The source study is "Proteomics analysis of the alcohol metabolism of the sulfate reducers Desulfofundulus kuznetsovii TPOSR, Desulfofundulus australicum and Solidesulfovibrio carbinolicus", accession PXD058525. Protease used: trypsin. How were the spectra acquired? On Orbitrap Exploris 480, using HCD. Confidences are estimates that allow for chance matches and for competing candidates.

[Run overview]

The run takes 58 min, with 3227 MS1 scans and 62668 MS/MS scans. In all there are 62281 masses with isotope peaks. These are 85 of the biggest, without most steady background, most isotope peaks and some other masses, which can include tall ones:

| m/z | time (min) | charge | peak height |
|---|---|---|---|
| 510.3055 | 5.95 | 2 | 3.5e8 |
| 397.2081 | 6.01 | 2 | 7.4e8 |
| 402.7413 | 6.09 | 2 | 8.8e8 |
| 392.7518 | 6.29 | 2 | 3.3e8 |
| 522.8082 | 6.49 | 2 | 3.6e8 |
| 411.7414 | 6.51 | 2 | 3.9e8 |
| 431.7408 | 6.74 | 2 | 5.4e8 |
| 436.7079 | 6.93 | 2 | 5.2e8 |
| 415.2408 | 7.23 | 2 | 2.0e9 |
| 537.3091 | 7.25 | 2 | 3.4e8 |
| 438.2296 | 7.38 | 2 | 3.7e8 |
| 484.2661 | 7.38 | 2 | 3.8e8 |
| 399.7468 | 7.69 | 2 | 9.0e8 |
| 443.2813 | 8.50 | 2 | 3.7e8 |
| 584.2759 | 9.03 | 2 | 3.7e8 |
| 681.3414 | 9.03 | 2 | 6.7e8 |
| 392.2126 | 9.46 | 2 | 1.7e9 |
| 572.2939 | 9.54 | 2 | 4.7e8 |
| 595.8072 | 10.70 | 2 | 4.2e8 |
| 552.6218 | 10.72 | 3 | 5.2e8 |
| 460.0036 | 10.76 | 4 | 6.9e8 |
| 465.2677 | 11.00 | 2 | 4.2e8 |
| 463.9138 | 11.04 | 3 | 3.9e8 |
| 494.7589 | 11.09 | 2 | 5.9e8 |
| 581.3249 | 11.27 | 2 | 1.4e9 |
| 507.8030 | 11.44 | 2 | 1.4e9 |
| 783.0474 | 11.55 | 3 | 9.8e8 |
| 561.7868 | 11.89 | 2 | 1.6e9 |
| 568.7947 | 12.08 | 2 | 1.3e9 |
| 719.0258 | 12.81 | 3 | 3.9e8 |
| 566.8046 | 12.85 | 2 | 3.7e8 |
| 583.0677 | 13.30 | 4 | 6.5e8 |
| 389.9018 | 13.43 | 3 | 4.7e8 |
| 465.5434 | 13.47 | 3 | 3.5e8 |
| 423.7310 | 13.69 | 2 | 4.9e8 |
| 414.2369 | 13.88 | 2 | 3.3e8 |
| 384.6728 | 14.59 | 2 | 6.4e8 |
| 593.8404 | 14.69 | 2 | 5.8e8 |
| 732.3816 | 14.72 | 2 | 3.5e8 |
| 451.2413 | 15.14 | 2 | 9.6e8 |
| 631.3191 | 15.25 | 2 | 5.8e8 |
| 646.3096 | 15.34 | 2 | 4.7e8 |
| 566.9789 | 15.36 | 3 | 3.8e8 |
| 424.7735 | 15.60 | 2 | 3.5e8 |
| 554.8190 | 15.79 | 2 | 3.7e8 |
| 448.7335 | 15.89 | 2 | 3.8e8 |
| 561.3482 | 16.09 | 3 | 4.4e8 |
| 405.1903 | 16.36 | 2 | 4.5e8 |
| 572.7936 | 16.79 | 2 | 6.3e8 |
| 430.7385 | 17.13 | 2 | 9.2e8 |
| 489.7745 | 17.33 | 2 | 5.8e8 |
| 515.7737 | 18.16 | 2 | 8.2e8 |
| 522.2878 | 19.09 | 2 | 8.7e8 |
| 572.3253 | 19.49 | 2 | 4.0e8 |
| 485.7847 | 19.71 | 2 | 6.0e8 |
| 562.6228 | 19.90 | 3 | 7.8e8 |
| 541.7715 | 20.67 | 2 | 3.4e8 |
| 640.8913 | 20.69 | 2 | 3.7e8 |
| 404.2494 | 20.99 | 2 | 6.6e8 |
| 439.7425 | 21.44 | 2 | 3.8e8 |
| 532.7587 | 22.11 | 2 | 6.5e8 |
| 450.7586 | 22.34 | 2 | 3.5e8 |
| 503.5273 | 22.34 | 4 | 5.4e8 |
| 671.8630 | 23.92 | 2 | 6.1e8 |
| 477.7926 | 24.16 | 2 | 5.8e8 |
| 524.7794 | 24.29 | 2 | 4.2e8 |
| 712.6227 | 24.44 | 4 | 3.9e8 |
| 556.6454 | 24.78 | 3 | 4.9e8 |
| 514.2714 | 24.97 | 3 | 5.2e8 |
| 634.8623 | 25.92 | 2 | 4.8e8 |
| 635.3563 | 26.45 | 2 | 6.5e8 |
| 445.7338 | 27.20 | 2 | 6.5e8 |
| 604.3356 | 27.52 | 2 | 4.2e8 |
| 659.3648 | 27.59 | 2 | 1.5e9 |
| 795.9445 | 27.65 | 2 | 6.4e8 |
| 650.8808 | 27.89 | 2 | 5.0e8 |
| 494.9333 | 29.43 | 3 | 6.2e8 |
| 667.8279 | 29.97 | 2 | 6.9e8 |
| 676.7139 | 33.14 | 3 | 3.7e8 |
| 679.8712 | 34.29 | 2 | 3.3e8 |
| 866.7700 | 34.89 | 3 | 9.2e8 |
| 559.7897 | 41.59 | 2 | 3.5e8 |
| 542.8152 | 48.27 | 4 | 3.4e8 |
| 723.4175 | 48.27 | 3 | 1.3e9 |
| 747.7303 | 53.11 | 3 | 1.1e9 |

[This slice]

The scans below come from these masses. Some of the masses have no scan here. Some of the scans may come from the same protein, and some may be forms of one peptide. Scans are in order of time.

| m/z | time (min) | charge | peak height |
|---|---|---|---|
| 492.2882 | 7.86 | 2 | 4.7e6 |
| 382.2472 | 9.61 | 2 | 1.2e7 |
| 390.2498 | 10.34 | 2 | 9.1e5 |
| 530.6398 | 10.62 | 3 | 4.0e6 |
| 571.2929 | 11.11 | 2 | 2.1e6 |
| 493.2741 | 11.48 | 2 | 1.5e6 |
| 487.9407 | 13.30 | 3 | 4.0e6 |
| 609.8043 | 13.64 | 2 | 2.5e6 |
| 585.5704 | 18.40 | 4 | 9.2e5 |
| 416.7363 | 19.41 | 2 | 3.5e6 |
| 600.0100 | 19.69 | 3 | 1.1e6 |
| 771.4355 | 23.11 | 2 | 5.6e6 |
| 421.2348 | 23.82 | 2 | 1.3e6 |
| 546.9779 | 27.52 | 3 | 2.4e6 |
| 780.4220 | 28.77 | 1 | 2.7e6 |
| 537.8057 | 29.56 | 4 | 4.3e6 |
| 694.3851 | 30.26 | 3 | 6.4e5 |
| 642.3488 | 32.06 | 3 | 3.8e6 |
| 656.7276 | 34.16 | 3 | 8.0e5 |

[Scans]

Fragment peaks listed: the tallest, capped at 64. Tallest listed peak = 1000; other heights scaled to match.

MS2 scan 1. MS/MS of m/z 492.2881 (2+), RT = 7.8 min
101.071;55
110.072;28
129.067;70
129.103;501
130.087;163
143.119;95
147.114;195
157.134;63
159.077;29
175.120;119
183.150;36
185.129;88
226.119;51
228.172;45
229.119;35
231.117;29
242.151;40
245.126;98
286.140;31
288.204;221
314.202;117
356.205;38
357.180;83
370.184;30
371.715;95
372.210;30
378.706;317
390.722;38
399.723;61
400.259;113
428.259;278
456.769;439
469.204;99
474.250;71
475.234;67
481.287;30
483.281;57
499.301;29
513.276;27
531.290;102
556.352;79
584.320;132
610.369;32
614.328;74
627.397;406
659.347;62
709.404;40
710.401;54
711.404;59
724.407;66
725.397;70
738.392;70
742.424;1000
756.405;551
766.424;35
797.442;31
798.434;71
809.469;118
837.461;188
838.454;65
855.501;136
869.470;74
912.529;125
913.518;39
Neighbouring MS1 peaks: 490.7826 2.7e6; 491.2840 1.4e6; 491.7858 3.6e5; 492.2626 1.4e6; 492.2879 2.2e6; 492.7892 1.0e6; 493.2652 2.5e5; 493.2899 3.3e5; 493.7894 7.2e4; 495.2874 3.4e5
Peptide: AGIDARPGVK (prob. 99%)
From: Dihydrolipoyl dehydrogenase (C3Y92_06225, A0A4P6HIH4, Solidesulfovibrio carbinolicus)
Matched peaks:
101.071;55 (a2)
110.072;28 (n/a)
129.067;70 (b2)
129.103;501 (y1-H2O)
130.087;163 (y1-NH3)
143.119;95 (n/a)
147.114;195 (y1)
157.134;63 (n/a)
159.077;29 (n/a)
175.120;119 (n/a)
183.150;36 (n/a)
185.129;88 (n/a)
226.119;51 (n/a)
228.172;45 (y2-H2O)
229.119;35 (ID internal)
231.117;29 (n/a)
242.151;40 (b3)
245.126;98 (n/a)
286.140;31 (GID internal)
288.204;221 (n/a)
314.202;117 (y6(2+))
356.205;38 (n/a)
357.180;83 (b4)
370.184;30 (n/a)
371.715;95 (y7(2+))
372.210;30 (n/a)
378.706;317 (n/a)
390.722;38 (n/a)
399.723;61 (n/a)
400.259;113 (y4)
428.259;278 (y8(2+))
456.769;439 (y9(2+))
469.204;99 (n/a)
474.250;71 (n/a)
475.234;67 (n/a)
481.287;30 (n/a)
483.281;57 (parent-H2O(2+))
499.301;29 (n/a)
513.276;27 (n/a)
531.290;102 (n/a)
556.352;79 (y5)
584.320;132 (b6)
610.369;32 (y6-NH3)
614.328;74 (n/a)
627.397;406 (y6)
659.347;62 (n/a)
709.404;40 (n/a)
710.401;54 (a8)
711.404;59 (n/a)
724.407;66 (y7-H2O)
725.397;70 (y7-NH3)
738.392;70 (b8)
742.424;1000 (y7)
756.405;551 (n/a)
766.424;35 (n/a)
797.442;31 (n/a)
798.434;71 (n/a)
809.469;118 (a9)
837.461;188 (b9)
838.454;65 (n/a)
855.501;136 (y8)
869.470;74 (n/a)
912.529;125 (y9)
913.518;39 (n/a)

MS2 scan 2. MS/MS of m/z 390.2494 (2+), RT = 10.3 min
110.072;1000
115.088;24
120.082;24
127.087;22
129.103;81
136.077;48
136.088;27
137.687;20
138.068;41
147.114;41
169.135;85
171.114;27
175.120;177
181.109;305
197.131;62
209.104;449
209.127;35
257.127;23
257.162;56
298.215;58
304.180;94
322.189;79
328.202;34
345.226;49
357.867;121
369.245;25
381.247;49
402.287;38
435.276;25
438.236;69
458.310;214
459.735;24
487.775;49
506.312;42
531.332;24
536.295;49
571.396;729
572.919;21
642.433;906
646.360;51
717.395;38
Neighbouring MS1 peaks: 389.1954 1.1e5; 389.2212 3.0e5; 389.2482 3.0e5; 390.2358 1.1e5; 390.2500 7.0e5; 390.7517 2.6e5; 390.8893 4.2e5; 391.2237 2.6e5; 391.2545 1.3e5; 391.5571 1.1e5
Peptide: HAILAVR (prob. 99%)
From: GAF domain-containing protein (C3Y92_08350, A0A4P6HMN4, Solidesulfovibrio carbinolicus)
Matched peaks:
110.072;1000 (imm. H)
115.088;24 (n/a)
120.082;24 (n/a)
127.087;22 (n/a)
129.103;81 (n/a)
136.077;48 (n/a)
136.088;27 (n/a)
137.687;20 (n/a)
138.068;41 (n/a)
147.114;41 (n/a)
169.135;85 (n/a)
171.114;27 (AV internal)
175.120;177 (y1)
181.109;305 (a2)
197.131;62 (n/a)
209.104;449 (b2)
209.127;35 (n/a)
257.127;23 (n/a)
257.162;56 (y2-NH3)
298.215;58 (AIL internal)
304.180;94 (b3-H2O)
322.189;79 (b3)
328.202;34 (y3-NH3)
345.226;49 (y3)
357.867;121 (n/a)
369.245;25 (n/a)
381.247;49 (parent-H2O(2+))
402.287;38 (n/a)
435.276;25 (b4)
438.236;69 (n/a)
458.310;214 (y4)
459.735;24 (n/a)
487.775;49 (n/a)
506.312;42 (b5)
531.332;24 (n/a)
536.295;49 (n/a)
571.396;729 (y5)
572.919;21 (n/a)
642.433;906 (y6)
646.360;51 (n/a)
717.395;38 (n/a)

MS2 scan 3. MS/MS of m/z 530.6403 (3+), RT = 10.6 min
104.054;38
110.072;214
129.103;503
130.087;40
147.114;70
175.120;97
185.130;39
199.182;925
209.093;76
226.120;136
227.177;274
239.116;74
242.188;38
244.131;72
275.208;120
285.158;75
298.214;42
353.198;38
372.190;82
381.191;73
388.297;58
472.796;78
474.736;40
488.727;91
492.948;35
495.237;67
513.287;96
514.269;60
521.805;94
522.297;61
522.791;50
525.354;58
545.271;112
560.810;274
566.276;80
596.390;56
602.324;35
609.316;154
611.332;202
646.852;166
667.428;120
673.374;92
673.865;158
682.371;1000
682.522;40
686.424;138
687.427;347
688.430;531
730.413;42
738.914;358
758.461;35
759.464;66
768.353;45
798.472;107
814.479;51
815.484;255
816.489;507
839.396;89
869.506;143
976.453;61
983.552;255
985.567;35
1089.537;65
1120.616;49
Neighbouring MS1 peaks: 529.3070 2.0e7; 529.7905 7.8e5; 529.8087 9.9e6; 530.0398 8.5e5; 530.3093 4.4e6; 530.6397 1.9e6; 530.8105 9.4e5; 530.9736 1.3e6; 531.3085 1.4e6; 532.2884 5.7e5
Peptide: LLAATHNAMAAHLKK (prob. 99%)
From: Dihydrolipoyl dehydrogenase (C3Y92_06225, A0A4P6HIH4, Solidesulfovibrio carbinolicus)
Matched peaks:
104.054;38 (imm. M)
110.072;214 (imm. H)
129.103;503 (y1-H2O)
130.087;40 (y1-NH3)
147.114;70 (y1)
175.120;97 (n/a)
185.130;39 (LA internal)
199.182;925 (a2)
209.093;76 (n/a)
226.120;136 (AAT-H2O internal)
227.177;274 (b2)
239.116;74 (TH internal)
242.188;38 (LK internal)
244.131;72 (AAT internal)
275.208;120 (y2)
285.158;75 (n/a)
298.214;42 (b3)
353.198;38 (n/a)
372.190;82 (n/a)
381.191;73 (AATH internal)
388.297;58 (y3)
472.796;78 (n/a)
474.736;40 (n/a)
488.727;91 (n/a)
492.948;35 (y14(3+))
495.237;67 (n/a)
513.287;96 (n/a)
514.269;60 (n/a)
521.805;94 (n/a)
522.297;61 (n/a)
522.791;50 (n/a)
525.354;58 (y4)
545.271;112 (n/a)
560.810;274 (y10(2+))
566.276;80 (n/a)
596.390;56 (y5)
602.324;35 (y11-H2O(2+))
609.316;154 (n/a)
611.332;202 (y11(2+))
646.852;166 (y12(2+))
667.428;120 (y6)
673.374;92 (n/a)
673.865;158 (n/a)
682.371;1000 (y13(2+))
682.522;40 (n/a)
686.424;138 (n/a)
687.427;347 (n/a)
688.430;531 (n/a)
730.413;42 (n/a)
738.914;358 (y14(2+))
758.461;35 (n/a)
759.464;66 (n/a)
768.353;45 (n/a)
798.472;107 (y7)
814.479;51 (n/a)
815.484;255 (n/a)
816.489;507 (n/a)
839.396;89 (n/a)
869.506;143 (y8)
976.453;61 (n/a)
983.552;255 (y9)
985.567;35 (n/a)
1089.537;65 (n/a)
1120.616;49 (y10)

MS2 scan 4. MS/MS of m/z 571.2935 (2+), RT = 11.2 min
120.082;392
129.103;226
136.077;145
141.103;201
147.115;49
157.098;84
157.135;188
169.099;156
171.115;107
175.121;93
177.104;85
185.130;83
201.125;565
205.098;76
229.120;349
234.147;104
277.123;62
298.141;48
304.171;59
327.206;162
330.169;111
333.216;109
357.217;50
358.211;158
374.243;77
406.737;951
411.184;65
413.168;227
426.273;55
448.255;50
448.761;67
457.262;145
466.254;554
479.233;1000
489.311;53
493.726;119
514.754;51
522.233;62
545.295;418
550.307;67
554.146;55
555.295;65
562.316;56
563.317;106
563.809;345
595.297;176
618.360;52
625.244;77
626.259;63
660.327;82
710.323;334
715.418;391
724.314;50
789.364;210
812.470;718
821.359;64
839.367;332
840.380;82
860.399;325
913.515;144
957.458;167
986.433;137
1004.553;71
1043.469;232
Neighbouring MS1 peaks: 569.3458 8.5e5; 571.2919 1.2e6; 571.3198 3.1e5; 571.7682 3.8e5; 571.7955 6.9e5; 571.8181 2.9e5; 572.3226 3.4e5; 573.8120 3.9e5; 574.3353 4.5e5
Peptide: LAPAEDPDVSK (prob. 99%)
From: Dihydrolipoyl dehydrogenase (C3Y92_06225, A0A4P6HIH4, Solidesulfovibrio carbinolicus)
Matched peaks:
120.082;392 (n/a)
129.103;226 (y1-H2O)
136.077;145 (n/a)
141.103;201 (n/a)
147.115;49 (y1)
157.098;84 (n/a)
157.135;188 (a2)
169.099;156 (n/a)
171.115;107 (n/a)
175.121;93 (n/a)
177.104;85 (n/a)
185.130;83 (b2)
201.125;565 (n/a)
205.098;76 (n/a)
229.120;349 (n/a)
234.147;104 (y2)
277.123;62 (n/a)
298.141;48 (PAE internal)
304.171;59 (n/a)
327.206;162 (n/a)
330.169;111 (n/a)
333.216;109 (y3)
357.217;50 (n/a)
358.211;158 (n/a)
374.243;77 (n/a)
406.737;951 (n/a)
411.184;65 (n/a)
413.168;227 (PAED internal)
426.273;55 (n/a)
448.255;50 (n/a)
448.761;67 (n/a)
457.262;145 (n/a)
466.254;554 (n/a)
479.233;1000 (y9(2+))
489.311;53 (n/a)
493.726;119 (n/a)
514.754;51 (y10(2+))
522.233;62 (n/a)
545.295;418 (y5)
550.307;67 (n/a)
554.146;55 (n/a)
555.295;65 (n/a)
562.316;56 (n/a)
563.317;106 (n/a)
563.809;345 (n/a)
595.297;176 (n/a)
618.360;52 (n/a)
625.244;77 (n/a)
626.259;63 (n/a)
660.327;82 (y6)
710.323;334 (n/a)
715.418;391 (n/a)
724.314;50 (n/a)
789.364;210 (y7)
812.470;718 (n/a)
821.359;64 (n/a)
839.367;332 (n/a)
840.380;82 (n/a)
860.399;325 (y8)
913.515;144 (n/a)
957.458;167 (y9)
986.433;137 (n/a)
1004.553;71 (n/a)
1043.469;232 (n/a)
Probably co-isolated: VGFEDEPGHR (2+), giving b2 157.098, y1 175.121, y4 466.254, y5 595.297, y6 710.323, y7 839.367, y9 1043.469

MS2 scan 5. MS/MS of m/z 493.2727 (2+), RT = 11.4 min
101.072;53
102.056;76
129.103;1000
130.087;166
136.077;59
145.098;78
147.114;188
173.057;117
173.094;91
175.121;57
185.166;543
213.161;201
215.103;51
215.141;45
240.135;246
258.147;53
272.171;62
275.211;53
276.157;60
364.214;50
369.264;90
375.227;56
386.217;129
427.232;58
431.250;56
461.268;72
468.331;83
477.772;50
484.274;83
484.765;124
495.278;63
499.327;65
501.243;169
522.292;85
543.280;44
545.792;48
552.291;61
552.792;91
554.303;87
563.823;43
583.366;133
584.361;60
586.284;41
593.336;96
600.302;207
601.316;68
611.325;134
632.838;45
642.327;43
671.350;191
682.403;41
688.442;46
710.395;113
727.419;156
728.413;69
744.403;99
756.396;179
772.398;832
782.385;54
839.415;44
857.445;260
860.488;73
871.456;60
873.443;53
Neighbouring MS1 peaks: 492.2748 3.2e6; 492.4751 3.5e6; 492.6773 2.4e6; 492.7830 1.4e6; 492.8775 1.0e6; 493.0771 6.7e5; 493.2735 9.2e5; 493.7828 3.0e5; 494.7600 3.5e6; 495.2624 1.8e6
Peptide: KTYAFVEK (prob. 99%)
From: GAF domain-containing protein (C3Y92_08350, A0A4P6HMN4, Solidesulfovibrio carbinolicus)
Matched peaks:
101.072;53 (n/a)
102.056;76 (imm. E)
129.103;1000 (y1-H2O)
130.087;166 (y1-NH3)
136.077;59 (imm. Y)
145.098;78 (n/a)
147.114;188 (y1)
173.057;117 (n/a)
173.094;91 (n/a)
175.121;57 (n/a)
185.166;543 (n/a)
213.161;201 (n/a)
215.103;51 (n/a)
215.141;45 (n/a)
240.135;246 (n/a)
258.147;53 (y2-H2O)
272.171;62 (n/a)
275.211;53 (n/a)
276.157;60 (y2)
364.214;50 (n/a)
369.264;90 (n/a)
375.227;56 (y3)
386.217;129 (n/a)
427.232;58 (n/a)
431.250;56 (n/a)
461.268;72 (n/a)
468.331;83 (n/a)
477.772;50 (n/a)
484.274;83 (parent-H2O(2+))
484.765;124 (parent-NH3(2+))
495.278;63 (n/a)
499.327;65 (n/a)
501.243;169 (n/a)
522.292;85 (y4)
543.280;44 (n/a)
545.792;48 (n/a)
552.291;61 (n/a)
552.792;91 (n/a)
554.303;87 (n/a)
563.823;43 (n/a)
583.366;133 (n/a)
584.361;60 (n/a)
586.284;41 (n/a)
593.336;96 (y5)
600.302;207 (n/a)
601.316;68 (n/a)
611.325;134 (b5)
632.838;45 (n/a)
642.327;43 (n/a)
671.350;191 (n/a)
682.403;41 (n/a)
688.442;46 (n/a)
710.395;113 (b6)
727.419;156 (n/a)
728.413;69 (n/a)
744.403;99 (n/a)
756.396;179 (y6)
772.398;832 (n/a)
782.385;54 (n/a)
839.415;44 (n/a)
857.445;260 (y7)
860.488;73 (n/a)
871.456;60 (n/a)
873.443;53 (n/a)

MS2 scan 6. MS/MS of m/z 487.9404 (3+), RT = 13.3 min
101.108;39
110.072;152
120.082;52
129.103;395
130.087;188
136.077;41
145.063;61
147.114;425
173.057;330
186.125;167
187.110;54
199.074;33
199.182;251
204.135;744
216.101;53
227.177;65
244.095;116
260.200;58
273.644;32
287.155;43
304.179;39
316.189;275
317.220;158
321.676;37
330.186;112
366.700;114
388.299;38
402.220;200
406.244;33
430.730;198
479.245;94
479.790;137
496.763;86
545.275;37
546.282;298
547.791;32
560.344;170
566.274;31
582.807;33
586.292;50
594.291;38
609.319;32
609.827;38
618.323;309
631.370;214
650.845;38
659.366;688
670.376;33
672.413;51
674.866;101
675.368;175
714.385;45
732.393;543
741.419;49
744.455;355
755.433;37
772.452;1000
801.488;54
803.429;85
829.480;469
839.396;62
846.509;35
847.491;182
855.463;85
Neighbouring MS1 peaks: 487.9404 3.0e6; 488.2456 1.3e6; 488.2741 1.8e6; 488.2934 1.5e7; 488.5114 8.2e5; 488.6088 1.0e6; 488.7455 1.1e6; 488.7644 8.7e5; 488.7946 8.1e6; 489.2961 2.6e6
Compared with scan 3, this peptide measures about 128.10 Da lighter. Recurring here: that scan's b2 and y1. Moved by the same mass, divided by the ion's charge: that scan's y3 to 260.200 (y2 here), y7 to 670.376 (y6 here), y8 to 741.419 (y7 here), y9 to 855.463 (y8 here), y10(2+) to 496.763 (y9(2+) here).
Peptide: LLAATHNAMAAHLK (prob. 99%)
From: Dihydrolipoyl dehydrogenase (C3Y92_06225, A0A4P6HIH4, Solidesulfovibrio carbinolicus)
Matched peaks:
101.108;39 (imm. K)
110.072;152 (imm. H)
120.082;52 (n/a)
129.103;395 (y1-H2O)
130.087;188 (y1-NH3)
136.077;41 (n/a)
145.063;61 (n/a)
147.114;425 (y1)
173.057;330 (n/a)
186.125;167 (n/a)
187.110;54 (n/a)
199.074;33 (n/a)
199.182;251 (a2)
204.135;744 (n/a)
216.101;53 (n/a)
227.177;65 (b2)
244.095;116 (n/a)
260.200;58 (y2)
273.644;32 (n/a)
287.155;43 (n/a)
304.179;39 (b6(2+))
316.189;275 (n/a)
317.220;158 (n/a)
321.676;37 (n/a)
330.186;112 (n/a)
366.700;114 (n/a)
388.299;38 (n/a)
402.220;200 (n/a)
406.244;33 (n/a)
430.730;198 (n/a)
479.245;94 (n/a)
479.790;137 (n/a)
496.763;86 (y9(2+))
545.275;37 (n/a)
546.282;298 (n/a)
547.791;32 (n/a)
560.344;170 (n/a)
566.274;31 (n/a)
582.807;33 (y11(2+))
586.292;50 (n/a)
594.291;38 (n/a)
609.319;32 (y12-H2O(2+))
609.827;38 (n/a)
618.323;309 (y12(2+))
631.370;214 (n/a)
650.845;38 (n/a)
659.366;688 (n/a)
670.376;33 (y6)
672.413;51 (n/a)
674.866;101 (y13(2+))
675.368;175 (n/a)
714.385;45 (n/a)
732.393;543 (n/a)
741.419;49 (y7)
744.455;355 (n/a)
755.433;37 (n/a)
772.452;1000 (n/a)
801.488;54 (n/a)
803.429;85 (n/a)
829.480;469 (n/a)
839.396;62 (n/a)
846.509;35 (n/a)
847.491;182 (n/a)
855.463;85 (y8)
Probably co-isolated: FRQNLLGK (2+), giving y2 204.135, y3 317.220, b4 546.282, b5 659.366, y6 672.413, b6 772.452, b7 829.480

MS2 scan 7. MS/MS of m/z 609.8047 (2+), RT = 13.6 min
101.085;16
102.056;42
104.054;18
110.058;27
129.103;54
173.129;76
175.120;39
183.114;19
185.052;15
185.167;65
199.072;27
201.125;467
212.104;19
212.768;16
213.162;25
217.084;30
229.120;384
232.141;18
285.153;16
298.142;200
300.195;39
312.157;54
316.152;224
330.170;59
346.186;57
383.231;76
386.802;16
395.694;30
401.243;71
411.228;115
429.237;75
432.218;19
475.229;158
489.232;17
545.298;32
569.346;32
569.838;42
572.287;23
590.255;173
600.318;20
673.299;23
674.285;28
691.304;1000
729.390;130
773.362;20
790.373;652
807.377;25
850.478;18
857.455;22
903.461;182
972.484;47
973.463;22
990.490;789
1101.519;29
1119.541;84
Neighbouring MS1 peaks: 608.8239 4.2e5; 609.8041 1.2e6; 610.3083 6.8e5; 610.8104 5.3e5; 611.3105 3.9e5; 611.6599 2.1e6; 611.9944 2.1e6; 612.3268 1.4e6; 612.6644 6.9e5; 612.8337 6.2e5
Peptide: VESLVTDENGR (prob. 99%)
From: Dihydrolipoyl dehydrogenase (C3Y92_06225, A0A4P6HIH4, Solidesulfovibrio carbinolicus)
Matched peaks:
101.085;16 (n/a)
102.056;42 (imm. E)
104.054;18 (n/a)
110.058;27 (n/a)
129.103;54 (n/a)
173.129;76 (n/a)
175.120;39 (y1)
183.114;19 (n/a)
185.052;15 (n/a)
185.167;65 (LV-CO internal)
199.072;27 (ES-H2O internal)
201.125;467 (a2)
212.104;19 (n/a)
212.768;16 (n/a)
213.162;25 (LV internal)
217.084;30 (ES internal)
229.120;384 (b2)
232.141;18 (y2)
285.153;16 (n/a)
298.142;200 (b3-H2O)
300.195;39 (SLV internal)
312.157;54 (ESL-H2O internal)
316.152;224 (b3)
330.170;59 (ESL internal)
346.186;57 (y3)
383.231;76 (n/a)
386.802;16 (n/a)
395.694;30 (y7(2+))
401.243;71 (a4)
411.228;115 (b4-H2O)
429.237;75 (b4)
432.218;19 (n/a)
475.229;158 (y4)
489.232;17 (n/a)
545.298;32 (n/a)
569.346;32 (n/a)
569.838;42 (n/a)
572.287;23 (n/a)
590.255;173 (y5)
600.318;20 (n/a)
673.299;23 (y6-H2O)
674.285;28 (n/a)
691.304;1000 (y6)
729.390;130 (n/a)
773.362;20 (n/a)
790.373;652 (y7)
807.377;25 (n/a)
850.478;18 (n/a)
857.455;22 (n/a)
903.461;182 (y8)
972.484;47 (y9-H2O)
973.463;22 (y9-NH3)
990.490;789 (y9)
1101.519;29 (y10-H2O)
1119.541;84 (y10)

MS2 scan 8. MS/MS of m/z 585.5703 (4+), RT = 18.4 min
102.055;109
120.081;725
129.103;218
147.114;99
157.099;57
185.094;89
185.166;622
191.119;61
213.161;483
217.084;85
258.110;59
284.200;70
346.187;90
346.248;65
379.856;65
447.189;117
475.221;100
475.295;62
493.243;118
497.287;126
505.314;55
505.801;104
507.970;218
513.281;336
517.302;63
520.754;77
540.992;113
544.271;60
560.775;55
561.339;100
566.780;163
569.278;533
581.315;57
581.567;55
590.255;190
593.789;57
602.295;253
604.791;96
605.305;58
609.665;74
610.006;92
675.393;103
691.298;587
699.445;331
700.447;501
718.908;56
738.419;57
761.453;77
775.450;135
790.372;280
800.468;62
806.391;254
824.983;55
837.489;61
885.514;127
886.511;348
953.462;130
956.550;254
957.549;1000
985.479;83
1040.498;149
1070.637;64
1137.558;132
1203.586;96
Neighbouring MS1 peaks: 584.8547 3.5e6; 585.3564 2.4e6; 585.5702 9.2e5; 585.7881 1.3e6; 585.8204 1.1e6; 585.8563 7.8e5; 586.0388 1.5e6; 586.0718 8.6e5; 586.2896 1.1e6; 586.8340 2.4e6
Compared with scan 7, this peptide measures about 1120.66 Da heavier. Shared peaks include scan 7's y3, y5, y6 and y7.
Peptide: RAGIDARPGVKVESLVTDENGR (prob. 90%)
From: Dihydrolipoyl dehydrogenase (C3Y92_06225, A0A4P6HIH4, Solidesulfovibrio carbinolicus)
Matched peaks:
102.055;109 (imm. E)
120.081;725 (n/a)
129.103;218 (n/a)
147.114;99 (n/a)
157.099;57 (n/a)
185.094;89 (n/a)
185.166;622 (n/a)
191.119;61 (b4-NH3(2+))
213.161;483 (n/a)
217.084;85 (n/a)
258.110;59 (n/a)
284.200;70 (n/a)
346.187;90 (y3)
346.248;65 (n/a)
379.856;65 (n/a)
447.189;117 (n/a)
475.221;100 (n/a)
475.295;62 (n/a)
493.243;118 (n/a)
497.287;126 (b10(2+))
505.314;55 (n/a)
505.801;104 (n/a)
507.970;218 (n/a)
513.281;336 (b5)
517.302;63 (b15(3+))
520.754;77 (n/a)
540.992;113 (n/a)
544.271;60 (n/a)
560.775;55 (n/a)
561.339;100 (b11(2+))
566.780;163 (n/a)
569.278;533 (n/a)
581.315;57 (parent-NH3(4+))
581.567;55 (parent-NH3(4+) iso1)
590.255;190 (y5)
593.789;57 (n/a)
602.295;253 (n/a)
604.791;96 (n/a)
605.305;58 (n/a)
609.665;74 (y17(3+))
610.006;92 (n/a)
675.393;103 (b13(2+))
691.298;587 (y6)
699.445;331 (n/a)
700.447;501 (n/a)
718.908;56 (b14(2+))
738.419;57 (n/a)
761.453;77 (n/a)
775.450;135 (b15(2+))
790.372;280 (y7)
800.468;62 (n/a)
806.391;254 (n/a)
824.983;55 (b16(2+))
837.489;61 (n/a)
885.514;127 (n/a)
886.511;348 (n/a)
953.462;130 (n/a)
956.550;254 (n/a)
957.549;1000 (n/a)
985.479;83 (n/a)
1040.498;149 (n/a)
1070.637;64 (n/a)
1137.558;132 (n/a)
1203.586;96 (n/a)
Probably co-isolated: LKHFENSEFAPSFDSEEAKK (4+), giving y1 147.114, y3 346.248, y7 806.391, y8 953.462, b8 985.479, y9 1040.498, b10 1203.586

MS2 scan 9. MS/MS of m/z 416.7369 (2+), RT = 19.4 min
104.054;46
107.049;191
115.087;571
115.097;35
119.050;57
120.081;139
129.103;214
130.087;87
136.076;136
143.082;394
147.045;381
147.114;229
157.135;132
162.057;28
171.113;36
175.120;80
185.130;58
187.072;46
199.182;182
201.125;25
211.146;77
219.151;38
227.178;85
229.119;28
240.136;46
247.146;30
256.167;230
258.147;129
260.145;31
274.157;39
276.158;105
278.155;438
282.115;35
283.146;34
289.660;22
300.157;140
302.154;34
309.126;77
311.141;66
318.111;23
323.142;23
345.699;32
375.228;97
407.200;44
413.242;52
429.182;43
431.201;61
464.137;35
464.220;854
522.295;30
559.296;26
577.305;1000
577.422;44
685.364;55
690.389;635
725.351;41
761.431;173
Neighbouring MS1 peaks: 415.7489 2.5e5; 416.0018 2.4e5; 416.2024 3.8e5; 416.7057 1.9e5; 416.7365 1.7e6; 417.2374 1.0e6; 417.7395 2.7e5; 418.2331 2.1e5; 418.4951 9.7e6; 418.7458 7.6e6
Peptide: AALLGEMK (prob. 98%)
From: Dihydrolipoyl dehydrogenase (C3Y92_06225, A0A4P6HIH4, Solidesulfovibrio carbinolicus)
Matched peaks:
104.054;46 (imm. M)
107.049;191 (n/a)
115.087;571 (a2)
115.097;35 (n/a)
119.050;57 (n/a)
120.081;139 (n/a)
129.103;214 (y1-H2O)
130.087;87 (y1-NH3)
136.076;136 (n/a)
143.082;394 (b2)
147.045;381 (n/a)
147.114;229 (y1)
157.135;132 (AL-CO internal)
162.057;28 (n/a)
171.113;36 (LG internal)
175.120;80 (n/a)
185.130;58 (AL internal)
187.072;46 (GE internal)
199.182;182 (LL-CO internal)
201.125;25 (n/a)
211.146;77 (n/a)
219.151;38 (n/a)
227.178;85 (LL internal)
229.119;28 (n/a)
240.136;46 (n/a)
247.146;30 (n/a)
256.167;230 (b3)
258.147;129 (n/a)
260.145;31 (y2-H2O)
274.157;39 (n/a)
276.158;105 (n/a)
278.155;438 (y2)
282.115;35 (n/a)
283.146;34 (n/a)
289.660;22 (n/a)
300.157;140 (LGE internal)
302.154;34 (n/a)
309.126;77 (n/a)
311.141;66 (n/a)
318.111;23 (GEM internal)
323.142;23 (n/a)
345.699;32 (y6(2+))
375.228;97 (n/a)
407.200;44 (y3)
413.242;52 (LLGE internal)
429.182;43 (n/a)
431.201;61 (LGEM internal)
464.137;35 (n/a)
464.220;854 (y4)
522.295;30 (n/a)
559.296;26 (y5-H2O)
577.305;1000 (y5)
577.422;44 (n/a)
685.364;55 (n/a)
690.389;635 (y6)
725.351;41 (n/a)
761.431;173 (y7)

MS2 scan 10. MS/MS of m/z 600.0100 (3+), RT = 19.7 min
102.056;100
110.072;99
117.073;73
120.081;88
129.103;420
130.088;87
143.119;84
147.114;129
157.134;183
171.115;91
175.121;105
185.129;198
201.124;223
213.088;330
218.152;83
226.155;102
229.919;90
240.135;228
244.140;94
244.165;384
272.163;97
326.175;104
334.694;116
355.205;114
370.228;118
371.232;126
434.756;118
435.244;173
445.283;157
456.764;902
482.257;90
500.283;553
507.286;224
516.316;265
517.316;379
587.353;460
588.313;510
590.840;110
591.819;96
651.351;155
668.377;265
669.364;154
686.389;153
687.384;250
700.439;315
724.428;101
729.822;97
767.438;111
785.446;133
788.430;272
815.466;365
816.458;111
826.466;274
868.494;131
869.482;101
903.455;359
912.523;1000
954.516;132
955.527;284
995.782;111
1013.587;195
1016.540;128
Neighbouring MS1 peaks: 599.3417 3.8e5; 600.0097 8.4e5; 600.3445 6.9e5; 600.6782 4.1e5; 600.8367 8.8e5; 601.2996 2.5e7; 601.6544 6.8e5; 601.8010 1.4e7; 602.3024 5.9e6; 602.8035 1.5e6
Peptide: QKLASGTVTPDLAAVQAK (prob. 99%)
From: Dihydrolipoyl dehydrogenase (C3Y92_06225, A0A4P6HIH4, Solidesulfovibrio carbinolicus)
Matched peaks:
102.056;100 (n/a)
110.072;99 (n/a)
117.073;73 (n/a)
120.081;88 (b2-H2O(2+))
129.103;420 (y1-H2O)
130.088;87 (y1-NH3)
143.119;84 (AV-CO internal)
147.114;129 (y1)
157.134;183 (LA-CO internal)
171.115;91 (AV internal)
175.121;105 (n/a)
185.129;198 (LA internal)
201.124;223 (y2-NH3)
213.088;330 (PD internal)
218.152;83 (y2)
226.155;102 (n/a)
229.919;90 (n/a)
240.135;228 (b2-NH3)
244.140;94 (n/a)
244.165;384 (n/a)
272.163;97 (LAS internal)
326.175;104 (PDL internal)
334.694;116 (b7-H2O(2+))
355.205;114 (n/a)
370.228;118 (n/a)
371.232;126 (n/a)
434.756;118 (b9-H2O(2+))
435.244;173 (b9-NH3(2+))
445.283;157 (y4)
456.764;902 (y9(2+))
482.257;90 (n/a)
500.283;553 (n/a)
507.286;224 (y10(2+))
516.316;265 (y5)
517.316;379 (n/a)
587.353;460 (y6)
588.313;510 (n/a)
590.840;110 (n/a)
591.819;96 (n/a)
651.351;155 (n/a)
668.377;265 (b7-H2O)
669.364;154 (b7-NH3)
686.389;153 (b7)
687.384;250 (n/a)
700.439;315 (y7)
724.428;101 (n/a)
729.822;97 (n/a)
767.438;111 (b8-H2O)
785.446;133 (b8)
788.430;272 (n/a)
815.466;365 (y8)
816.458;111 (n/a)
826.466;274 (b17(2+))
868.494;131 (b9-H2O)
869.482;101 (b9-NH3)
903.455;359 (n/a)
912.523;1000 (y9)
954.516;132 (n/a)
955.527;284 (n/a)
995.782;111 (n/a)
1013.587;195 (n/a)
1016.540;128 (n/a)

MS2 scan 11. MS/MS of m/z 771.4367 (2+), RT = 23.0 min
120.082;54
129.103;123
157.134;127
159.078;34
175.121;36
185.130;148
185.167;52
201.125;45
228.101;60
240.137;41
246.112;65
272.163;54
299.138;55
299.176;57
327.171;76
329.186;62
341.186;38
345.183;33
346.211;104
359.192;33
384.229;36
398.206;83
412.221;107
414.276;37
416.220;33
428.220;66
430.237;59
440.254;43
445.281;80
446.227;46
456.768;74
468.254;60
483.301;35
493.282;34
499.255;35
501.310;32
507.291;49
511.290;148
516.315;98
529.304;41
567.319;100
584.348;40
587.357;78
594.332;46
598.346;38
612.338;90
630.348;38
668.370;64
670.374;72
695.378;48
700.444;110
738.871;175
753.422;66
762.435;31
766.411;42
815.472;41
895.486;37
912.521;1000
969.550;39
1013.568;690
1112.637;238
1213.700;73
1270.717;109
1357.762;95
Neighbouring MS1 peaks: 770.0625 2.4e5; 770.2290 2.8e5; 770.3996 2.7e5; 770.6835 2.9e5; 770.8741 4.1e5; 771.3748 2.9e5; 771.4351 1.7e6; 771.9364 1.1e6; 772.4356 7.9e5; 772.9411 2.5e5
Relative to scan 10, the neutral mass is about 256.15 Da lighter. Shared peaks include that scan's y4, y5, y6, y7, y8, y9, y9(2+) and y10(2+). Shifted by that mass: that scan's b7 to 430.237 (b5 here), b8 to 529.304 (b6 here).
Peptide: LASGTVTPDLAAVQAK (prob. 99%)
From: Dihydrolipoyl dehydrogenase (C3Y92_06225, A0A4P6HIH4, Solidesulfovibrio carbinolicus)
Matched peaks:
120.082;54 (n/a)
129.103;123 (y1-H2O)
157.134;127 (a2)
159.078;34 (AS internal)
175.121;36 (n/a)
185.130;148 (b2)
185.167;52 (n/a)
201.125;45 (y2-NH3)
228.101;60 (SGT-H2O internal)
240.137;41 (n/a)
246.112;65 (SGT internal)
272.163;54 (b3)
299.138;55 (n/a)
299.176;57 (AVQ internal)
327.171;76 (n/a)
329.186;62 (b4)
341.186;38 (n/a)
345.183;33 (SGTV internal)
346.211;104 (y3)
359.192;33 (n/a)
384.229;36 (n/a)
398.206;83 (n/a)
412.221;107 (b5-H2O)
414.276;37 (n/a)
416.220;33 (n/a)
428.220;66 (n/a)
430.237;59 (b5)
440.254;43 (n/a)
445.281;80 (y4)
446.227;46 (n/a)
456.768;74 (y9(2+))
468.254;60 (PDLAA internal)
483.301;35 (n/a)
493.282;34 (n/a)
499.255;35 (n/a)
501.310;32 (a6)
507.291;49 (y10(2+))
511.290;148 (b6-H2O)
516.315;98 (y5)
529.304;41 (b6)
567.319;100 (PDLAAV internal)
584.348;40 (n/a)
587.357;78 (y6)
594.332;46 (n/a)
598.346;38 (y12-H2O(2+))
612.338;90 (b7-H2O)
630.348;38 (b7)
668.370;64 (n/a)
670.374;72 (y14-H2O(2+))
695.378;48 (n/a)
700.444;110 (y7)
738.871;175 (n/a)
753.422;66 (n/a)
762.435;31 (parent-H2O(2+))
766.411;42 (n/a)
815.472;41 (y8)
895.486;37 (y9-NH3)
912.521;1000 (y9)
969.550;39 (n/a)
1013.568;690 (y10)
1112.637;238 (y11)
1213.700;73 (y12)
1270.717;109 (y13)
1357.762;95 (y14)

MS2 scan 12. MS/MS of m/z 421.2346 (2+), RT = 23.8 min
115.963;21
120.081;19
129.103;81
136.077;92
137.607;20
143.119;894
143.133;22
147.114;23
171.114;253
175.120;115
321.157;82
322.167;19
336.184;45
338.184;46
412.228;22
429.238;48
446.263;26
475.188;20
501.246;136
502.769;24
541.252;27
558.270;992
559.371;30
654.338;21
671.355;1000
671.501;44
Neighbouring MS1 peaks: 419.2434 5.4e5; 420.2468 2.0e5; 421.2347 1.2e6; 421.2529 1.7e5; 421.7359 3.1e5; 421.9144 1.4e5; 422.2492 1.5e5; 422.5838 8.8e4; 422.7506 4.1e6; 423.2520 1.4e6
Peptide: GILGYYR (prob. 99%)
From: GAF domain-containing protein (C3Y92_08350, A0A4P6HMN4, Solidesulfovibrio carbinolicus)
Matched peaks:
115.963;21 (n/a)
120.081;19 (n/a)
129.103;81 (n/a)
136.077;92 (imm. Y)
137.607;20 (n/a)
143.119;894 (a2)
143.133;22 (n/a)
147.114;23 (n/a)
171.114;253 (b2)
175.120;115 (y1)
321.157;82 (y2-NH3)
322.167;19 (n/a)
336.184;45 (y5(2+))
338.184;46 (y2)
412.228;22 (parent-H2O(2+))
429.238;48 (n/a)
446.263;26 (n/a)
475.188;20 (n/a)
501.246;136 (y3)
502.769;24 (n/a)
541.252;27 (n/a)
558.270;992 (y4)
559.371;30 (n/a)
654.338;21 (n/a)
671.355;1000 (y5)
671.501;44 (n/a)

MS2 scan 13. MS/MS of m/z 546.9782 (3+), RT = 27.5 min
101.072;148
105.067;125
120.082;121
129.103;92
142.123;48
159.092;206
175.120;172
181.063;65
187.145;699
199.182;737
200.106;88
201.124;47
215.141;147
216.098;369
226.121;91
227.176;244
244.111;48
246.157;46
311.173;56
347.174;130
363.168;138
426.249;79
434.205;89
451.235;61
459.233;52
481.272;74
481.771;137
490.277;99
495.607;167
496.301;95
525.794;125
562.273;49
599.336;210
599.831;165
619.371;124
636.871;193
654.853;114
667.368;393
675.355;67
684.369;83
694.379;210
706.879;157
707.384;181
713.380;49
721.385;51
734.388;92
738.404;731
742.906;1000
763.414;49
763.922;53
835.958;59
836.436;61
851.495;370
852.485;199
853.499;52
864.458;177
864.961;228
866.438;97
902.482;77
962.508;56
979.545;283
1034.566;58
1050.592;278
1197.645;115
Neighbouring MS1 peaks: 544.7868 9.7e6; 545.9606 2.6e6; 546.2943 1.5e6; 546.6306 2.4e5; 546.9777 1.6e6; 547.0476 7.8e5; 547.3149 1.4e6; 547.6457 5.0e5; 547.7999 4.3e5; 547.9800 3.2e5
Peptide: ILSQFAQLAGNHLAR (prob. 99%)
From: GAF domain-containing protein (C3Y92_08350, A0A4P6HMN4, Solidesulfovibrio carbinolicus)
Matched peaks:
101.072;148 (imm. Q)
105.067;125 (n/a)
120.082;121 (imm. F)
129.103;92 (n/a)
142.123;48 (n/a)
159.092;206 (n/a)
175.120;172 (y1)
181.063;65 (n/a)
187.145;699 (n/a)
199.182;737 (a2)
200.106;88 (AQ internal)
201.124;47 (LS internal)
215.141;147 (n/a)
216.098;369 (SQ internal)
226.121;91 (n/a)
227.176;244 (b2)
244.111;48 (n/a)
246.157;46 (y2)
311.173;56 (n/a)
347.174;130 (QFA internal)
363.168;138 (SQF internal)
426.249;79 (y8(2+))
434.205;89 (SQFA internal)
451.235;61 (n/a)
459.233;52 (n/a)
481.272;74 (n/a)
481.771;137 (y9-NH3(2+))
490.277;99 (y9(2+))
495.607;167 (n/a)
496.301;95 (y4)
525.794;125 (y10(2+))
562.273;49 (n/a)
599.336;210 (y11(2+))
599.831;165 (n/a)
619.371;124 (n/a)
636.871;193 (n/a)
654.853;114 (y12-NH3(2+))
667.368;393 (y6)
675.355;67 (n/a)
684.369;83 (n/a)
694.379;210 (n/a)
706.879;157 (y13(2+))
707.384;181 (y13(2+) iso1)
713.380;49 (n/a)
721.385;51 (y7-NH3)
734.388;92 (n/a)
738.404;731 (y7)
742.906;1000 (n/a)
763.414;49 (y14(2+))
763.922;53 (y14(2+) iso1)
835.958;59 (n/a)
836.436;61 (n/a)
851.495;370 (y8)
852.485;199 (n/a)
853.499;52 (n/a)
864.458;177 (n/a)
864.961;228 (n/a)
866.438;97 (n/a)
902.482;77 (n/a)
962.508;56 (y9-NH3)
979.545;283 (y9)
1034.566;58 (n/a)
1050.592;278 (y10)
1197.645;115 (y11)

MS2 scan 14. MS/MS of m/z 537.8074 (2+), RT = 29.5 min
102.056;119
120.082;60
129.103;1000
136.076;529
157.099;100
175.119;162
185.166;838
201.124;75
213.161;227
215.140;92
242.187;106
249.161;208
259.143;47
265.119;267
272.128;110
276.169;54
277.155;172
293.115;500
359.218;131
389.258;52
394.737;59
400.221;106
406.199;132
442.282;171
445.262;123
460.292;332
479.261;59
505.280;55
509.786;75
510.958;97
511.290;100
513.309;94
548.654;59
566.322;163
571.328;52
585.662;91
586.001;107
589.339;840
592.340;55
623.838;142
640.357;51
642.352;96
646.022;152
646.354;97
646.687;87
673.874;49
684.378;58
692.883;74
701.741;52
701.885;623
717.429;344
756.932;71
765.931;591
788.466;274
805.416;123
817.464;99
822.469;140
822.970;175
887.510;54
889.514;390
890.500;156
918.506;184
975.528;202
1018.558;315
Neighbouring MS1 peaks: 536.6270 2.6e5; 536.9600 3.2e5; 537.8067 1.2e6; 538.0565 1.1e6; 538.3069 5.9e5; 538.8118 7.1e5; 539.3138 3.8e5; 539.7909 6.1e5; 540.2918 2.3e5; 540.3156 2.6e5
Peptide: none found

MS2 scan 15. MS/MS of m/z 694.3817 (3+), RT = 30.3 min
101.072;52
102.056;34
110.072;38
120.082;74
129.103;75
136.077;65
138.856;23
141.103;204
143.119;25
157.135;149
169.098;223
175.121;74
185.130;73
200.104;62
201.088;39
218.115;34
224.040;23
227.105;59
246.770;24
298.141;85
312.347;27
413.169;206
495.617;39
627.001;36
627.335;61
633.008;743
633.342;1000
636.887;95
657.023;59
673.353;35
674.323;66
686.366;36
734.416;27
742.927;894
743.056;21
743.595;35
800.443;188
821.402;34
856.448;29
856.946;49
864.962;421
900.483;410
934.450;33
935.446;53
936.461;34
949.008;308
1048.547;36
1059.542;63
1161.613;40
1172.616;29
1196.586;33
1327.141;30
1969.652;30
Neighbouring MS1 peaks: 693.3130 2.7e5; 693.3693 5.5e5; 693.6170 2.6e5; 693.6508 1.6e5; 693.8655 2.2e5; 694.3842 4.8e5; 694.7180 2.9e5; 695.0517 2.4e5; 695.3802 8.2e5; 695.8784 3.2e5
Peptide: LAPAEDPDVSKVVAQVMRR (prob. 90%)
From: Dihydrolipoyl dehydrogenase (C3Y92_06225, A0A4P6HIH4, Solidesulfovibrio carbinolicus)
Matched peaks:
101.072;52 (imm. Q)
102.056;34 (imm. E)
110.072;38 (n/a)
120.082;74 (n/a)
129.103;75 (n/a)
136.077;65 (n/a)
138.856;23 (n/a)
141.103;204 (AP-CO internal)
143.119;25 (n/a)
157.135;149 (a2)
169.098;223 (AP internal)
175.121;74 (y1)
185.130;73 (b2)
200.104;62 (AQ internal)
201.088;39 (AE internal)
218.115;34 (n/a)
224.040;23 (n/a)
227.105;59 (n/a)
246.770;24 (n/a)
298.141;85 (PAE internal)
312.347;27 (n/a)
413.169;206 (PAED internal)
495.617;39 (n/a)
627.001;36 (n/a)
627.335;61 (n/a)
633.008;743 (y17(3+))
633.342;1000 (y17(3+) iso1)
636.887;95 (y11(2+))
657.023;59 (n/a)
673.353;35 (n/a)
674.323;66 (n/a)
686.366;36 (n/a)
734.416;27 (y13-NH3(2+))
742.927;894 (y13(2+))
743.056;21 (n/a)
743.595;35 (n/a)
800.443;188 (y14(2+))
821.402;34 (n/a)
856.448;29 (y15-NH3(2+))
856.946;49 (y15-NH3(2+) iso1)
864.962;421 (y15(2+))
900.483;410 (y16(2+))
934.450;33 (n/a)
935.446;53 (n/a)
936.461;34 (n/a)
949.008;308 (y17(2+))
1048.547;36 (n/a)
1059.542;63 (n/a)
1161.613;40 (n/a)
1172.616;29 (n/a)
1196.586;33 (n/a)
1327.141;30 (n/a)
1969.652;30 (n/a)

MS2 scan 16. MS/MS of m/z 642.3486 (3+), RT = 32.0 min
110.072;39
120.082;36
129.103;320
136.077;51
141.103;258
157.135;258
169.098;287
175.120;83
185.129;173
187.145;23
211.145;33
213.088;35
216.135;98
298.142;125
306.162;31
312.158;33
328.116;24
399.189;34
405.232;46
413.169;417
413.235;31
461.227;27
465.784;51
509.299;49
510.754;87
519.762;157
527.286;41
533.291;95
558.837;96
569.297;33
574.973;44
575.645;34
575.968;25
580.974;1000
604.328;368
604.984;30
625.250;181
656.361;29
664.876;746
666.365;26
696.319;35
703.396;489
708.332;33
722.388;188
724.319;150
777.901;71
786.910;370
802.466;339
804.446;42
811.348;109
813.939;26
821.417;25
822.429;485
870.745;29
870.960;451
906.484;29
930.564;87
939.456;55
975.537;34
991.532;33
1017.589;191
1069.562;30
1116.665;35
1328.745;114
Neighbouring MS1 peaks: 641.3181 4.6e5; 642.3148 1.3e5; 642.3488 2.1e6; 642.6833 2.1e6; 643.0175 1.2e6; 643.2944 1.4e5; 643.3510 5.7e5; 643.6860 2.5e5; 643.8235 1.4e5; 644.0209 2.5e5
Against scan 15, the neutral mass is about 156.10 Da lighter. Recurring here: that scan's b2 and y1. Moved by the same mass, divided by the ion's charge: that scan's y11(2+) to 558.837 (y10(2+) here), y13(2+) to 664.876 (y12(2+) here), y14(2+) to 722.388 (y13(2+) here), y15(2+) to 786.910 (y14(2+) here), y16(2+) to 822.429 (y15(2+) here).
Peptide: LAPAEDPDVSKVVAQVMR (prob. 99%)
From: Dihydrolipoyl dehydrogenase (C3Y92_06225, A0A4P6HIH4, Solidesulfovibrio carbinolicus)
Matched peaks:
110.072;39 (n/a)
120.082;36 (n/a)
129.103;320 (n/a)
136.077;51 (n/a)
141.103;258 (AP-CO internal)
157.135;258 (a2)
169.098;287 (AP internal)
175.120;83 (y1)
185.129;173 (b2)
187.145;23 (n/a)
211.145;33 (n/a)
213.088;35 (DP internal)
216.135;98 (SK internal)
298.142;125 (PAE internal)
306.162;31 (y2)
312.158;33 (PDV internal)
328.116;24 (DPD internal)
399.189;34 (PDVS internal)
405.232;46 (y3)
413.169;417 (PAED internal)
413.235;31 (n/a)
461.227;27 (n/a)
465.784;51 (y8(2+))
509.299;49 (y9(2+))
510.754;87 (n/a)
519.762;157 (n/a)
527.286;41 (PDVSK internal)
533.291;95 (y4)
558.837;96 (y10(2+))
569.297;33 (n/a)
574.973;44 (n/a)
575.645;34 (n/a)
575.968;25 (n/a)
580.974;1000 (y16(3+))
604.328;368 (y5)
604.984;30 (n/a)
625.250;181 (PAEDPD internal)
656.361;29 (y12-NH3(2+))
664.876;746 (y12(2+))
666.365;26 (n/a)
696.319;35 (n/a)
703.396;489 (y6)
708.332;33 (n/a)
722.388;188 (y13(2+))
724.319;150 (n/a)
777.901;71 (y14-H2O(2+))
786.910;370 (y14(2+))
802.466;339 (y7)
804.446;42 (n/a)
811.348;109 (n/a)
813.939;26 (n/a)
821.417;25 (n/a)
822.429;485 (y15(2+))
870.745;29 (n/a)
870.960;451 (y16(2+))
906.484;29 (y17(2+))
930.564;87 (y8)
939.456;55 (n/a)
975.537;34 (n/a)
991.532;33 (n/a)
1017.589;191 (y9)
1069.562;30 (n/a)
1116.665;35 (y10)
1328.745;114 (y12)

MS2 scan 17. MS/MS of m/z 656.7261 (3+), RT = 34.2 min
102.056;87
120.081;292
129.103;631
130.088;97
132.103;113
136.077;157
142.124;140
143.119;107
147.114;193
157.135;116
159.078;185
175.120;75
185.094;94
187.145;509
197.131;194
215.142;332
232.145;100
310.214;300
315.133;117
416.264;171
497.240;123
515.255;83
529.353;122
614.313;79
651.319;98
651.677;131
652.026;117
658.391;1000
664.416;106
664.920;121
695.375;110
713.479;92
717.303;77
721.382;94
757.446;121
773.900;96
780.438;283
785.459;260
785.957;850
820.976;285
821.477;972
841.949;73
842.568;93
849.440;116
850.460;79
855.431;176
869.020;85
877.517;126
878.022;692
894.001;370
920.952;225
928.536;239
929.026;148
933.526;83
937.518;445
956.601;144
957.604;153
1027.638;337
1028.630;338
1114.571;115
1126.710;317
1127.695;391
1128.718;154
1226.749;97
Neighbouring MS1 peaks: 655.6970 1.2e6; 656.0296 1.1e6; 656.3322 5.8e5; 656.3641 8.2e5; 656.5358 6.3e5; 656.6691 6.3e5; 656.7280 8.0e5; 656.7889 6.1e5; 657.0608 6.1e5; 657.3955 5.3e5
Peptide: LTLAGGETVVADKALIAIGR (prob. 99%)
From: Dihydrolipoyl dehydrogenase (C3Y92_06225, A0A4P6HIH4, Solidesulfovibrio carbinolicus)
Matched peaks:
102.056;87 (imm. E)
120.081;292 (n/a)
129.103;631 (n/a)
130.088;97 (n/a)
132.103;113 (n/a)
136.077;157 (n/a)
142.124;140 (n/a)
143.119;107 (n/a)
147.114;193 (n/a)
157.135;116 (n/a)
159.078;185 (n/a)
175.120;75 (y1)
185.094;94 (n/a)
187.145;509 (a2)
197.131;194 (b2-H2O)
215.142;332 (b2)
232.145;100 (y2)
310.214;300 (b3-H2O)
315.133;117 (AGGE internal)
416.264;171 (y4)
497.240;123 (n/a)
515.255;83 (n/a)
529.353;122 (y5)
614.313;79 (n/a)
651.319;98 (n/a)
651.677;131 (n/a)
652.026;117 (n/a)
658.391;1000 (n/a)
664.416;106 (n/a)
664.920;121 (n/a)
695.375;110 (n/a)
713.479;92 (y7)
717.303;77 (n/a)
721.382;94 (n/a)
757.446;121 (n/a)
773.900;96 (n/a)
780.438;283 (n/a)
785.459;260 (y16(2+))
785.957;850 (n/a)
820.976;285 (y17(2+))
821.477;972 (n/a)
841.949;73 (n/a)
842.568;93 (n/a)
849.440;116 (n/a)
850.460;79 (n/a)
855.431;176 (n/a)
869.020;85 (b18(2+))
877.517;126 (y18(2+))
878.022;692 (n/a)
894.001;370 (n/a)
920.952;225 (n/a)
928.536;239 (n/a)
929.026;148 (n/a)
933.526;83 (n/a)
937.518;445 (n/a)
956.601;144 (y9)
957.604;153 (y9 iso1)
1027.638;337 (y10)
1028.630;338 (n/a)
1114.571;115 (n/a)
1126.710;317 (y11)
1127.695;391 (n/a)
1128.718;154 (n/a)
1226.749;97 (n/a)

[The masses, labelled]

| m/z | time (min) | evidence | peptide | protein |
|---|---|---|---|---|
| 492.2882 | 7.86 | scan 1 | AGIDARPGVK | Dihydrolipoyl dehydrogenase (A0A4P6HIH4) |
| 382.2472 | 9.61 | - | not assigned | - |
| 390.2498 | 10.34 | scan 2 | HAILAVR | GAF domain-containing protein (A0A4P6HMN4) |
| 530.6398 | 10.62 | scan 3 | LLAATHNAMAAHLKK | Dihydrolipoyl dehydrogenase (A0A4P6HIH4) |
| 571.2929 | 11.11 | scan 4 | LAPAEDPDVSK | Dihydrolipoyl dehydrogenase (A0A4P6HIH4) |
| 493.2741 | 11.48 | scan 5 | KTYAFVEK | GAF domain-containing protein (A0A4P6HMN4) |
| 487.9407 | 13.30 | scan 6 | LLAATHNAMAAHLK | Dihydrolipoyl dehydrogenase (A0A4P6HIH4) |
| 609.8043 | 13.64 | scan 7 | VESLVTDENGR | Dihydrolipoyl dehydrogenase (A0A4P6HIH4) |
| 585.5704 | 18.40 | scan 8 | RAGIDARPGVKVESLVTDENGR | Dihydrolipoyl dehydrogenase (A0A4P6HIH4) |
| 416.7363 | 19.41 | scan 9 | AALLGEMK | Dihydrolipoyl dehydrogenase (A0A4P6HIH4) |
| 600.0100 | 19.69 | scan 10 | QKLASGTVTPDLAAVQAK | Dihydrolipoyl dehydrogenase (A0A4P6HIH4) |
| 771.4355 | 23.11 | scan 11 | LASGTVTPDLAAVQAK | Dihydrolipoyl dehydrogenase (A0A4P6HIH4) |
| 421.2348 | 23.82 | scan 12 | GILGYYR | GAF domain-containing protein (A0A4P6HMN4) |
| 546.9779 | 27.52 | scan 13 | ILSQFAQLAGNHLAR | GAF domain-containing protein (A0A4P6HMN4) |
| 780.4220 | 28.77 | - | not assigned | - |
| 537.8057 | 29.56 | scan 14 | not assigned | - |
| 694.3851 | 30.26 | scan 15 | LAPAEDPDVSKVVAQVMRR | Dihydrolipoyl dehydrogenase (A0A4P6HIH4) |
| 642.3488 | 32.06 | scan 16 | LAPAEDPDVSKVVAQVMR | Dihydrolipoyl dehydrogenase (A0A4P6HIH4) |
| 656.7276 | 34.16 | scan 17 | LTLAGGETVVADKALIAIGR | Dihydrolipoyl dehydrogenase (A0A4P6HIH4) |

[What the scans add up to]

- Scans 1, 3, 4, 6, 7, 8, 9, 10, 11, 15, 16 and 17: 12 peptides of Dihydrolipoyl dehydrogenase (C3Y92_06225, A0A4P6HIH4, Solidesulfovibrio carbinolicus). These scans cover residues 69-86, 90-104, 207-246, 249-268 and 445-452 of its 455 residues.
- Scans 2, 5, 12 and 13: 4 peptides of GAF domain-containing protein (C3Y92_08350, A0A4P6HMN4, Solidesulfovibrio carbinolicus). These scans cover residues 81-87, 115-122, 126-140 and 189-195 of its 323 residues.